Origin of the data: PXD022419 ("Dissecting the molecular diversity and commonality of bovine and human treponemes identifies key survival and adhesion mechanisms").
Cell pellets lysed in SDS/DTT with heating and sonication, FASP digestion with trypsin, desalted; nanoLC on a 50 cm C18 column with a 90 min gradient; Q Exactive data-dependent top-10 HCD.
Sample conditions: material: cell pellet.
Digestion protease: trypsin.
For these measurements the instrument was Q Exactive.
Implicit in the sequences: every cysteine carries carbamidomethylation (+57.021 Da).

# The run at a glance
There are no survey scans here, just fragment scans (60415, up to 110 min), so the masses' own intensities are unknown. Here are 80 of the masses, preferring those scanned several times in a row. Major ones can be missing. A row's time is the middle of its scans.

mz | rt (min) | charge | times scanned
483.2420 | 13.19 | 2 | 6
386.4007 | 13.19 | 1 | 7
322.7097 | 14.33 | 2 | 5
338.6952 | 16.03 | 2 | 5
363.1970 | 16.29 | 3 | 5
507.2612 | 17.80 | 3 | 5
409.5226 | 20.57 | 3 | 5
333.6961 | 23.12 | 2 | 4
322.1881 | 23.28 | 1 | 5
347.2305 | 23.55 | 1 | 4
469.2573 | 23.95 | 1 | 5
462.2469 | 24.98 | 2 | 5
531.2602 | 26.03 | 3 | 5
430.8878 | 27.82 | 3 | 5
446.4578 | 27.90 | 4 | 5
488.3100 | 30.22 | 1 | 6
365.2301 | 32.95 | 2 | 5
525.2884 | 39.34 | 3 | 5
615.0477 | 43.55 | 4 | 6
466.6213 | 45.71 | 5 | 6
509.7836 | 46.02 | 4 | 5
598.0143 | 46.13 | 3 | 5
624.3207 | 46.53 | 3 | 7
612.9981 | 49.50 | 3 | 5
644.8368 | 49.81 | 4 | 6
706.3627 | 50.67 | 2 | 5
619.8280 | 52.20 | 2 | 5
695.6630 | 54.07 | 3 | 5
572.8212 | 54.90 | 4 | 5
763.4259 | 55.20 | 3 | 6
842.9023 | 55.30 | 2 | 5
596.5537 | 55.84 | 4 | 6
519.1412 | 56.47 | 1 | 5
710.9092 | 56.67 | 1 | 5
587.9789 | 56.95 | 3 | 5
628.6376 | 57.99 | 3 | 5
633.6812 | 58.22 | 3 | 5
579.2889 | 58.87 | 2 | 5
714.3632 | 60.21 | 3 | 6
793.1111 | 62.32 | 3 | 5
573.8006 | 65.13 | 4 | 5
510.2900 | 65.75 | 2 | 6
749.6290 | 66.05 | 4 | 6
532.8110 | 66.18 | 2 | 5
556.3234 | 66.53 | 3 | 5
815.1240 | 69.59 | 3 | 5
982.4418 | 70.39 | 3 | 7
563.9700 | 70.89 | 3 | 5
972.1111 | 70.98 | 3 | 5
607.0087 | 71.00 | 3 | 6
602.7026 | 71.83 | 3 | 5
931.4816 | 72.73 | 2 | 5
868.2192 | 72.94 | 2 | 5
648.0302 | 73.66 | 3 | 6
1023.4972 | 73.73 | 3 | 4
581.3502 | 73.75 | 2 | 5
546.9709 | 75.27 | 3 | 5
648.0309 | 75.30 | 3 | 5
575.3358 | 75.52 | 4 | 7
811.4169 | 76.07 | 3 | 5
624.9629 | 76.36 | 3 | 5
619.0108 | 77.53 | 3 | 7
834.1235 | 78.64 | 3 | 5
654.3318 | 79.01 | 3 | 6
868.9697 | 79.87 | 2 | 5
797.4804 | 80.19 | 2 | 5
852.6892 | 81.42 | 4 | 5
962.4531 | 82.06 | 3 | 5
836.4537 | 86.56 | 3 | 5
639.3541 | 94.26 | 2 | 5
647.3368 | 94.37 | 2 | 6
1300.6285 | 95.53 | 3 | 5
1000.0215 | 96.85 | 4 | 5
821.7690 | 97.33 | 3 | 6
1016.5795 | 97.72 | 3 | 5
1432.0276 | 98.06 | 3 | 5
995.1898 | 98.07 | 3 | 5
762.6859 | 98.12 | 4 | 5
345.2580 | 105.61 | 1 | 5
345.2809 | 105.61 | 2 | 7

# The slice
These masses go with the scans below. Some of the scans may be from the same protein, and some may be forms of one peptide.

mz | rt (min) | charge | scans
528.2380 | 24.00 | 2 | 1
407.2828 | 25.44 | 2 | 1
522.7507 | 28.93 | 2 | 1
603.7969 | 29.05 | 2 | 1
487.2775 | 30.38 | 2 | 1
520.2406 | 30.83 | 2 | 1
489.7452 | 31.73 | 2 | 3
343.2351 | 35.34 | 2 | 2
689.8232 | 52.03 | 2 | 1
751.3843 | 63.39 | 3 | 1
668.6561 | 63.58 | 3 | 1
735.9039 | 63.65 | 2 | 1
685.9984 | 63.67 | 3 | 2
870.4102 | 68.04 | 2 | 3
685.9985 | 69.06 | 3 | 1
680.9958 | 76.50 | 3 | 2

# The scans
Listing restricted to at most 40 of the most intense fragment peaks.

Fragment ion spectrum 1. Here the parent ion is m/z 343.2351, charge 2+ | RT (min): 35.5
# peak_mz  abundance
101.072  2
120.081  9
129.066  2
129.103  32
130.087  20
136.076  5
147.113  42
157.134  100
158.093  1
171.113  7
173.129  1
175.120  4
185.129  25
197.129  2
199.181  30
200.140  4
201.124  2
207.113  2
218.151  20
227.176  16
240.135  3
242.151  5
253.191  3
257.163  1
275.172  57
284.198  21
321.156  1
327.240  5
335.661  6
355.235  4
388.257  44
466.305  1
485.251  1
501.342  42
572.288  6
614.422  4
Leading candidate: ALLLGAK (confident, 98%)
Marked peaks: 101.072 = int. GA-28, 129.066 = int. GA, 129.103 = y1-18, 130.087 = y1-17, 147.113 = y1, 157.134 = a2, 171.113 = int. LG, 185.129 = b2, 199.181 = int. LL-28, 200.140 = y2-18, 201.124 = y2-17, 218.151 = y2, 227.176 = int. LL, 242.151 = int. LGA, 257.163 = y3-18, 275.172 = y3, 284.198 = int. LLG, 355.235 = int. LLGA, 388.257 = y4, 501.342 = y5, 614.422 = y6

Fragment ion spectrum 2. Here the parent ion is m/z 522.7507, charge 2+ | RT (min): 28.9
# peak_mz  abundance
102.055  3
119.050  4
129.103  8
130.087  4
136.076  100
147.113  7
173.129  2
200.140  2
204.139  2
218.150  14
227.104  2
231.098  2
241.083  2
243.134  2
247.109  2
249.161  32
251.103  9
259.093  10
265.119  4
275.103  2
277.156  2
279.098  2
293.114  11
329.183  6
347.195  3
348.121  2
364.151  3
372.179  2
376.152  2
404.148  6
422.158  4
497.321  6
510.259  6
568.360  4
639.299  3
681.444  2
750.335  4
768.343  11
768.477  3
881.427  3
Leading candidate: YIEEYEAK (confident, 99%)
Marked peaks: 102.055 = immonium E, 129.103 = y1-18, 130.087 = y1-17, 136.076 = immonium Y, 147.113 = y1, 200.140 = y2-18, 218.150 = y2, 231.098 = int. EE-28, 241.083 = int. EE-18, 243.134 = int. IE, 249.161 = a2, 259.093 = int. EE, 265.119 = int. EY-28, 275.103 = int. EY-18, 277.156 = b2, 293.114 = int. EY, 329.183 = y3-18, 347.195 = y3, 364.151 = int. YEA, 372.179 = int. IEE, 404.148 = int. EEY-18, 422.158 = int. EEY, 510.259 = y4, 639.299 = y5, 750.335 = y6-18, 768.343 = y6, 881.427 = y7

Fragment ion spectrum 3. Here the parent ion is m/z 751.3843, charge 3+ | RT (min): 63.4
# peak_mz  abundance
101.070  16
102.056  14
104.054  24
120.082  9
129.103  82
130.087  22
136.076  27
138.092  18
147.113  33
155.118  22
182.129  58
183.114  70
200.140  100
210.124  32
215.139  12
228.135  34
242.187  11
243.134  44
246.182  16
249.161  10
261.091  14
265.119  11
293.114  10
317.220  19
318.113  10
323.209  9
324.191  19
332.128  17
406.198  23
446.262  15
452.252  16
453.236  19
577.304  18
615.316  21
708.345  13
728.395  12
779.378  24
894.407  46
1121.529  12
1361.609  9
Leading candidate: QVIEYLKQENIDAMMEAVK (confident, 99%)
Marked peaks: 101.070 = a1, 102.056 = immonium E, 104.054 = immonium M, 129.103 = y1-18, 130.087 = y1-17, 136.076 = immonium Y, 147.113 = y1, 200.140 = a2, 210.124 = b2-18, 215.139 = int. IE-28, 228.135 = b2, 242.187 = int. LK, 243.134 = int. IE, 246.182 = y2, 261.091 = int. ME, 265.119 = int. EY-28, 293.114 = int. EY, 317.220 = y3, 318.113 = int. DAM, 323.209 = b3-18, 324.191 = b3-17, 332.128 = int. MEA, 406.198 = int. IEY, 446.262 = y4, 452.252 = b4-18, 453.236 = b4-17, 577.304 = y5, 615.316 = b5-18, 708.345 = y6, 728.395 = b6-18, 779.378 = y7, 894.407 = y8, 1121.529 = y10, 1361.609 = y12-17

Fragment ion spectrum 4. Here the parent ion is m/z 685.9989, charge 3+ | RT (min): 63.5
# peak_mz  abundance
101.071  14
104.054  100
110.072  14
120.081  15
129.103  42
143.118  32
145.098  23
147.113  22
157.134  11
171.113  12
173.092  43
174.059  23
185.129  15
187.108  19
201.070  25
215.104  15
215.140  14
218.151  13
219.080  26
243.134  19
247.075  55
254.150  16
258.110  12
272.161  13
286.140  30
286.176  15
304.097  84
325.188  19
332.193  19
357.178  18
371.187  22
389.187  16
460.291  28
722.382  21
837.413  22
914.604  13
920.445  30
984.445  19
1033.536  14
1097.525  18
Leading candidate: MDGITALEQIM[Oxidation]DFDKNAK (confident, 99%)
Marked peaks: 101.071 = immonium Q, 104.054 = immonium M, 120.081 = immonium F, 129.103 = y1-18, 143.118 = int. GI-28, 145.098 = int. TA-28, 147.113 = y1, 157.134 = int. AL-28, 171.113 = int. GI, 173.092 = int. TA, 185.129 = int. AL, 215.140 = int. IT, 218.151 = y2, 219.080 = a2, 243.134 = int. LE, 247.075 = b2, 254.150 = int. GIT-18, 258.110 = int. EQ, 272.161 = int. GIT, 286.140 = int. DGI, 286.176 = int. ITA, 304.097 = b3, 332.193 = y3, 389.187 = int. QIM[Oxidation], 460.291 = y4, 722.382 = y6, 837.413 = y7, 920.445 = y8-64, 984.445 = y8, 1033.536 = y9-64, 1097.525 = y9

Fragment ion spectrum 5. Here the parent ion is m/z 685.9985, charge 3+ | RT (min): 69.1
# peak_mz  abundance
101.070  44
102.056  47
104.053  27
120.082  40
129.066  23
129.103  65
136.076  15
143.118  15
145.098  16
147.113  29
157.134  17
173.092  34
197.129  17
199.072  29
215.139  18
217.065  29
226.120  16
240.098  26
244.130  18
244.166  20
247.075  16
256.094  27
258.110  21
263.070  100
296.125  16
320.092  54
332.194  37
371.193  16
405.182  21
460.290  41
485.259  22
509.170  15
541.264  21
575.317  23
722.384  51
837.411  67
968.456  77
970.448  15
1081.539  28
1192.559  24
Same precursor as scan 4, but 6 min later. A modification may sit on another residue here, which would move the fragments between the two sites. The peaks in common include scan 4's y1, y3, y4, y6 and y7.
Leading candidate: M[Oxidation]DGITALEQIMDFDKNAK (confident, 99%)
Marked peaks: 101.070 = immonium Q, 102.056 = immonium E, 104.053 = immonium M, 120.082 = immonium F, 129.103 = y1-18, 145.098 = int. TA-28, 147.113 = y1, 173.092 = int. TA, 197.129 = int. IT-18, 199.072 = b2-64, 215.139 = int. IT, 240.098 = int. EQ-18, 244.130 = int. DK, 247.075 = int. MD, 256.094 = b3-64, 258.110 = int. EQ, 263.070 = b2, 320.092 = b3, 332.194 = y3, 371.193 = int. LEQ, 460.290 = y4, 509.170 = int. MDFD, 541.264 = b6-64, 575.317 = y5, 722.384 = y6, 837.411 = y7, 968.456 = y8, 1081.539 = y9, 1192.559 = y10-17

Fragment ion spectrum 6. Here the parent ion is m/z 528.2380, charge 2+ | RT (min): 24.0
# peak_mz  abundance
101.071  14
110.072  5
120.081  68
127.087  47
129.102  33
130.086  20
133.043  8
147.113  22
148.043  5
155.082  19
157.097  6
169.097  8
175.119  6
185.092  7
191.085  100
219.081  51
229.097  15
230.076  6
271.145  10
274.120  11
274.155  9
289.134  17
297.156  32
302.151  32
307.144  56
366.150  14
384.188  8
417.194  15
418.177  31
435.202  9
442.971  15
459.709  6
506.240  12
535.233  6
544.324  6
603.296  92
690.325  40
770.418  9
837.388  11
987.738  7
Leading candidate: M[Oxidation]AFSPAQCK (confident, 99%)
Marked peaks: 101.071 = immonium Q, 120.081 = immonium F, 129.102 = y1-18, 130.086 = y1-17, 133.043 = immonium C(cam), 147.113 = y1, 155.082 = b2-64, 157.097 = int. SP-28, 169.097 = int. PA, 185.092 = int. SP, 191.085 = a2, 219.081 = b2, 289.134 = y2-18, 297.156 = int. PAQ, 302.151 = y5^2+, 307.144 = y2, 366.150 = b3, 384.188 = int. SPAQ, 417.194 = y3-18, 418.177 = y3-17, 435.202 = y3, 506.240 = y4, 603.296 = y5, 690.325 = y6, 837.388 = y7

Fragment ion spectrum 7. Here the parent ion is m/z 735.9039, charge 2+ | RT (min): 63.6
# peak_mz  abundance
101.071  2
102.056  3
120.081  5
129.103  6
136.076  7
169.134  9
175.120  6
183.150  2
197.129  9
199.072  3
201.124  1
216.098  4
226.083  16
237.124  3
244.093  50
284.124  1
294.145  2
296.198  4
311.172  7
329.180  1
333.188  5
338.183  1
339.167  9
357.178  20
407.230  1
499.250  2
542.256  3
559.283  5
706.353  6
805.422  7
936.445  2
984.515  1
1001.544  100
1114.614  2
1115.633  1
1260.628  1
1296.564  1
Leading candidate: ENLIPVVFPEGTR (confident, 99%)
Marked peaks: 102.056 = a1, 120.081 = immonium F, 169.134 = int. PV-28, 175.120 = y1, 197.129 = int. PV, 216.098 = a2, 226.083 = b2-18, 244.093 = b2, 284.124 = int. PEG, 296.198 = int. PVV, 329.180 = a3, 333.188 = y3, 339.167 = b3-18, 357.178 = b3, 542.256 = y5-17, 559.283 = y5, 706.353 = y6, 805.422 = y7, 984.515 = y9-17, 1001.544 = y9

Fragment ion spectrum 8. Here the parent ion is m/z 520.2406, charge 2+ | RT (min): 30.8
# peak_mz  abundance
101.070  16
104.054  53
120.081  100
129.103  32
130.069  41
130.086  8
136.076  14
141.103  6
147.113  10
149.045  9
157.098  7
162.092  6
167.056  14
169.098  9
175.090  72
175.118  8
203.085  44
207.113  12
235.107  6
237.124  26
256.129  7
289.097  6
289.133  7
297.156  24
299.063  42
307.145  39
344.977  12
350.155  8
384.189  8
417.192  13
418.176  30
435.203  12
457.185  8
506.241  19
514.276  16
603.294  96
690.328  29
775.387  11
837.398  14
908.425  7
Against scan 6, the neutral mass is about 15.99 Da lighter. Shared peaks include that scan's y1, y2, y3, y4, y5, y6 and y7. Moved by the same mass: scan 6's b2 to 203.085, b3 to 350.155.
Leading candidate: MAFSPAQCK (confident, 99%)
Marked peaks: 101.070 = immonium Q, 104.054 = immonium M, 120.081 = immonium F, 129.103 = y1-18, 130.086 = y1-17, 141.103 = int. PA-28, 147.113 = y1, 169.098 = int. PA, 175.090 = a2, 203.085 = b2, 207.113 = int. FS-28, 235.107 = int. FS, 256.129 = int. SPA, 289.097 = int. QC, 289.133 = y2-18, 297.156 = int. PAQ, 307.145 = y2, 350.155 = b3, 384.189 = int. SPAQ, 417.192 = y3-18, 418.176 = y3-17, 435.203 = y3, 457.185 = int. PAQC, 506.241 = y4, 603.294 = y5, 690.328 = y6, 837.398 = y7, 908.425 = y8

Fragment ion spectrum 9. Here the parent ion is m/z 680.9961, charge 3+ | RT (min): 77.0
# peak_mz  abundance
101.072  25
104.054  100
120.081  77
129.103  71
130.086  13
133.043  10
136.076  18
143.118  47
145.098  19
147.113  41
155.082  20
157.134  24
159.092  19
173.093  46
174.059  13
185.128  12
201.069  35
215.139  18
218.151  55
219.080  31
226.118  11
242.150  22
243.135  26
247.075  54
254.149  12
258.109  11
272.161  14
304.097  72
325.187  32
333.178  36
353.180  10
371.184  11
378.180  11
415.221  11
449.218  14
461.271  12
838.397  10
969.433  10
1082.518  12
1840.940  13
Against scan 4, the neutral mass is about 15.01 Da lighter. Shared peaks include that scan's b2, b3, y1 and y2. Shifted by that mass: that scan's y8 to 969.433, y9 to 1082.518.
Leading candidate: MDGITALEQIMDFDKN[Deamidated]AK (confident, 99%)
Marked peaks: 101.072 = immonium Q, 104.054 = immonium M, 120.081 = immonium F, 129.103 = y1-18, 130.086 = y1-17, 145.098 = int. TA-28, 147.113 = y1, 155.082 = int. TA-18, 157.134 = int. AL-28, 173.093 = int. TA, 185.128 = int. AL, 215.139 = int. IT, 218.151 = y2, 219.080 = a2, 242.150 = int. QI, 243.135 = int. LE, 247.075 = b2, 254.149 = int. GIT-18, 258.109 = int. EQ, 272.161 = int. GIT, 304.097 = b3, 333.178 = y3, 353.180 = y6-18^2+, 415.221 = int. TALE, 461.271 = y4, 838.397 = y7, 969.433 = y8, 1082.518 = y9

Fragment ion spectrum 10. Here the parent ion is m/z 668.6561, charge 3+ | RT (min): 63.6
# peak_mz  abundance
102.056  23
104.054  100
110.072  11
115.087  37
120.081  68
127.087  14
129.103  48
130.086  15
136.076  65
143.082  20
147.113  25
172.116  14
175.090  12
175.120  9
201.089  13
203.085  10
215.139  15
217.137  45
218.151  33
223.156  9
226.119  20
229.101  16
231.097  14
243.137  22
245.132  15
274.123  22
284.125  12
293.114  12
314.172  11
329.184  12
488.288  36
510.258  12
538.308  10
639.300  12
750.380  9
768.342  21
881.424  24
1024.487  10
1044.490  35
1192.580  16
Compared with scan 2, the neutral mass is about 959.46 Da heavier. Shared peaks include scan 2's y1, y2, y4, y5, y6 and y7.
Leading candidate: AAMIEAMNKYIEEYEAK (confident, 99%)
Marked peaks: 102.056 = immonium E, 104.054 = immonium M, 115.087 = a2, 129.103 = y1-18, 130.086 = y1-17, 136.076 = immonium Y, 143.082 = b2, 147.113 = y1, 175.090 = int. AM-28, 201.089 = int. EA, 203.085 = int. AM, 215.139 = int. IE-28, 217.137 = int. MI-28, 218.151 = y2, 243.137 = int. IE, 245.132 = int. MI, 274.123 = b3, 293.114 = int. EY, 314.172 = int. IEA, 329.184 = y3-18, 510.258 = y4, 639.300 = y5, 768.342 = y6, 881.424 = y7, 1044.490 = y8

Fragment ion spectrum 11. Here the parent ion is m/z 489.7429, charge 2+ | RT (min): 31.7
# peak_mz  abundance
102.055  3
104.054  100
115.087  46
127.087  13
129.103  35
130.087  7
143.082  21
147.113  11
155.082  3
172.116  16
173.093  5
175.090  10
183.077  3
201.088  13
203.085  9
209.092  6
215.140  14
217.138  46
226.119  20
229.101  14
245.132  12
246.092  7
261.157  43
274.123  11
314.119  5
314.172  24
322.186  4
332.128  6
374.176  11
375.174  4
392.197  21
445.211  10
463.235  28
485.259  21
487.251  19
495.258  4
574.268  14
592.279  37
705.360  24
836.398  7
Compared with scan 10, the neutral mass is about 1025.48 Da lighter. Shared peaks include scan 10's b2, b3 and y1.
Leading candidate: AAMIEAMNK (confident, 99%)
Marked peaks: 102.055 = immonium E, 104.054 = immonium M, 115.087 = a2, 129.103 = y1-18, 130.087 = y1-17, 143.082 = b2, 147.113 = y1, 173.093 = int. EA-28, 175.090 = int. AM-28, 183.077 = int. EA-18, 201.088 = int. EA, 203.085 = int. AM, 217.138 = int. MI-28, 245.132 = int. MI, 246.092 = int. MN, 261.157 = y2, 274.123 = b3, 314.119 = int. EAM-18, 314.172 = int. IEA, 332.128 = int. EAM, 374.176 = int. MIE, 375.174 = y3-17, 392.197 = y3, 445.211 = int. AMIE, 463.235 = y4, 574.268 = y5-18, 592.279 = y5, 705.360 = y6, 836.398 = y7

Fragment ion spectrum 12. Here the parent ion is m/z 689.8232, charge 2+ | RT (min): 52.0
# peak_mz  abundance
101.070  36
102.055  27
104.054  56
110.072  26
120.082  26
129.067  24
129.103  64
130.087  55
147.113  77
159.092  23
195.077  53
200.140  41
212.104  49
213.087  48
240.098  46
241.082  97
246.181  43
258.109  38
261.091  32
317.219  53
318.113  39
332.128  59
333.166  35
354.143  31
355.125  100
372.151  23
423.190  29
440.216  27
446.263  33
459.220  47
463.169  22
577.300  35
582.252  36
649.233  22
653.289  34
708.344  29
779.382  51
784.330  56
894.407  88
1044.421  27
Compared with scan 3, this peptide measures about 873.50 Da lighter. Recurring here: that scan's y1, y2, y3, y4, y5, y6, y7 and y8.
Leading candidate: QENIDAMMEAVK (confident, 99%)
Marked peaks: 101.070 = a1, 102.055 = immonium E, 104.054 = immonium M, 129.103 = y1-18, 130.087 = y1-17, 147.113 = y1, 240.098 = b2-18, 241.082 = b2-17, 246.181 = y2, 258.109 = b2, 261.091 = int. ME, 317.219 = y3, 318.113 = int. DAM, 332.128 = int. MEA, 354.143 = b3-18, 355.125 = b3-17, 372.151 = b3, 446.263 = y4, 463.169 = int. AMME, 577.300 = y5, 582.252 = b5-18, 653.289 = b6-18, 708.344 = y6, 779.382 = y7, 784.330 = b7-18, 894.407 = y8, 1044.421 = b9-18

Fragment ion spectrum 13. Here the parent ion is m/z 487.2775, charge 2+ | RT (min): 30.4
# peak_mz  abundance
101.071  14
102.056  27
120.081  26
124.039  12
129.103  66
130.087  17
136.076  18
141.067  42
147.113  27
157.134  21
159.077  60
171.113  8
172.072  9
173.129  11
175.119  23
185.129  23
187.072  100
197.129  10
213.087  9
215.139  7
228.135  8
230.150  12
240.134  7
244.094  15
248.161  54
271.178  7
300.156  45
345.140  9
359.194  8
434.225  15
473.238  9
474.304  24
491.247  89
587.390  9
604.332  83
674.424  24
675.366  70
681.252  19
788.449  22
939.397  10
Leading candidate: NGQSISVIR (probable, 90%)
Marked peaks: 101.071 = immonium Q, 172.072 = b2, 175.119 = y1, 271.178 = y2-17, 474.304 = y4, 587.390 = y5, 674.424 = y6
Likely also present: GELALGGETK (2+, m/z 487.76): 147.113 = y1, 187.072 = b2, 248.161 = y2, 300.156 = b3, 434.225 = y4, 491.247 = y5, 604.332 = y6, 675.366 = y7, 788.449 = y8

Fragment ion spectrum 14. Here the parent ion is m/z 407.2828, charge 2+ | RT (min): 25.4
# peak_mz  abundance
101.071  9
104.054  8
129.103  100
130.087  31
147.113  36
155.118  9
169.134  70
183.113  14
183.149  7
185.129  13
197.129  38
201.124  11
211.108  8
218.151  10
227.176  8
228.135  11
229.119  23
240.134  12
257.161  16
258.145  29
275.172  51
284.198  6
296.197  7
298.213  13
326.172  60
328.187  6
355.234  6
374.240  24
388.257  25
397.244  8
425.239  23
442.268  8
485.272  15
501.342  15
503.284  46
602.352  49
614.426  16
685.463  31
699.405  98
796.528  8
Relative to scan 1, the neutral mass is about 128.10 Da heavier. Shared peaks include scan 1's y1, y2, y3, y4, y5 and y6.
Leading candidate: KALLLGAK (confident, 99%)
Marked peaks: 129.103 = y1-18, 130.087 = y1-17, 147.113 = y1, 183.113 = b2-17, 201.124 = y2-17, 218.151 = y2, 257.161 = y3-18, 258.145 = y3-17, 275.172 = y3, 284.198 = int. LLG, 296.197 = b3-17, 298.213 = int. ALL, 355.234 = int. LLGA, 388.257 = y4, 501.342 = y5, 614.426 = y6, 685.463 = y7

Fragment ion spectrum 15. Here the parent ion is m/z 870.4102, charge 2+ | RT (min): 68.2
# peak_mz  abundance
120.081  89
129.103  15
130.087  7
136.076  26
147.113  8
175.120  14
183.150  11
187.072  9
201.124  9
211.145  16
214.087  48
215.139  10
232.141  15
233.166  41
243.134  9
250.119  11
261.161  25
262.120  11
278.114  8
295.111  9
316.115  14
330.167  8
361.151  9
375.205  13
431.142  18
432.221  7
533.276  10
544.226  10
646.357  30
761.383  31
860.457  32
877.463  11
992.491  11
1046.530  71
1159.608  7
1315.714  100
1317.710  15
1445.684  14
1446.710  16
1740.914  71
Leading candidate: FM[Oxidation]GDNIWVDLTAEGR (confident, 99%)
Marked peaks: 120.081 = immonium F, 175.120 = y1, 232.141 = y2, 295.111 = b2, 330.167 = int. DLT, 432.221 = y4, 533.276 = y5, 646.357 = y6, 761.383 = y7, 860.457 = y8, 1046.530 = y9, 1159.608 = y10, 1445.684 = y13
Likely also present: LFNYTLDAEDIPLLDSKEAESVK (3+, m/z 870.78): 147.113 = y1, 261.161 = b2, 375.205 = b3, 877.463 = y8, 992.491 = y9, 1315.714 = y12

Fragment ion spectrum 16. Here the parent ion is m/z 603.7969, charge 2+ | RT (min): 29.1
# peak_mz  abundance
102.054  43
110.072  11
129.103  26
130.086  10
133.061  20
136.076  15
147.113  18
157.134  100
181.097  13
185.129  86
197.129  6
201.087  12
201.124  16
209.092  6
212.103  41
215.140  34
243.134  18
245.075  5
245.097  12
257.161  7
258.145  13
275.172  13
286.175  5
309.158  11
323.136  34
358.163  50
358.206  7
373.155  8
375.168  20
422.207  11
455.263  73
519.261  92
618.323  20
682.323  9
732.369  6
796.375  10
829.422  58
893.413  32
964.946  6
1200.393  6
Leading candidate: LAEPNYPM[Oxidation]QK (confident, 99%)
Marked peaks: 102.054 = immonium E, 129.103 = y1-18, 130.086 = y1-17, 136.076 = immonium Y, 147.113 = y1, 157.134 = a2, 185.129 = b2, 201.087 = int. AE, 212.103 = int. PN, 245.097 = int. PM[Oxidation], 257.161 = y2-18, 258.145 = y2-17, 275.172 = y2, 286.175 = a3, 358.206 = y3-64, 373.155 = int. PM[Oxidation]Q, 375.168 = int. PNY, 422.207 = y3, 455.263 = y4-64, 519.261 = y4, 618.323 = y5-64, 682.323 = y5, 732.369 = y6-64, 829.422 = y7-64, 893.413 = y7

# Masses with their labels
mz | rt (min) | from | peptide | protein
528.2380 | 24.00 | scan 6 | M[Oxidation]AFSPAQCK | Lipoprotein (A0A0B7GWM5)
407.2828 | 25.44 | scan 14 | KALLLGAK | cheY
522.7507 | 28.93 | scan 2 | YIEEYEAK | Lipoprotein (A0A0B7GWM5)
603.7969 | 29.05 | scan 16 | LAEPNYPM[Oxidation]QK | Lipoprotein (A0A0B7GWM5)
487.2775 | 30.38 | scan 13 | NGQSISVIR | 1-acyl-sn-glycerol-3-phosphate acyltransferase (A0AAE6ISZ9)
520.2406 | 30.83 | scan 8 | MAFSPAQCK | Lipoprotein (A0A0B7GWM5)
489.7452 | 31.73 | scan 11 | AAMIEAMNK | Lipoprotein (A0A0B7GWM5)
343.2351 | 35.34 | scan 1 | ALLLGAK | cheY
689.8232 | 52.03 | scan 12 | QENIDAMMEAVK | Lipoprotein (A0A0B7GWM5)
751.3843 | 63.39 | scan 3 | QVIEYLKQENIDAMMEAVK | Lipoprotein (A0A0B7GWM5)
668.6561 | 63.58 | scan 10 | AAMIEAMNKYIEEYEAK | Lipoprotein (A0A0B7GWM5)
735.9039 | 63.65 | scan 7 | ENLIPVVFPEGTR | 1-acyl-sn-glycerol-3-phosphate acyltransferase (A0AAE6ISZ9)
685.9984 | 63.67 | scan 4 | MDGITALEQIM[Oxidation]DFDKNAK | cheY
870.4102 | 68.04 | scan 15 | FM[Oxidation]GDNIWVDLTAEGR | Lipoprotein (A0A0B7GWM5)
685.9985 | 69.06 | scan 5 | M[Oxidation]DGITALEQIMDFDKNAK | cheY
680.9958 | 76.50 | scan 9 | MDGITALEQIMDFDKN[Deamidated]AK | cheY

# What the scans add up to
- Scans 1, 4, 5, 9 and 14: 3 peptides of Chemotaxis protein CheY (cheY, A0A0B7GSC5, Treponema phagedenis). These scans cover residues 84-101 and 116-123 of its 145 residues.
- Scans 2, 3, 6, 8, 10, 11, 12, 15 and 16: 8 peptides of Lipoprotein (FUT82_13940, A0A0B7GWM5, Treponema phagedenis). These scans cover residues 27-36, 74-105 and 174-201 of its 236 residues.
- Scans 7 and 13: 2 peptides of 1-acyl-sn-glycerol-3-phosphate acyltransferase (FUT82_06700, A0AAE6ISZ9, Treponema phagedenis). These scans cover residues 127-135 and 147-159 of its 249 residues.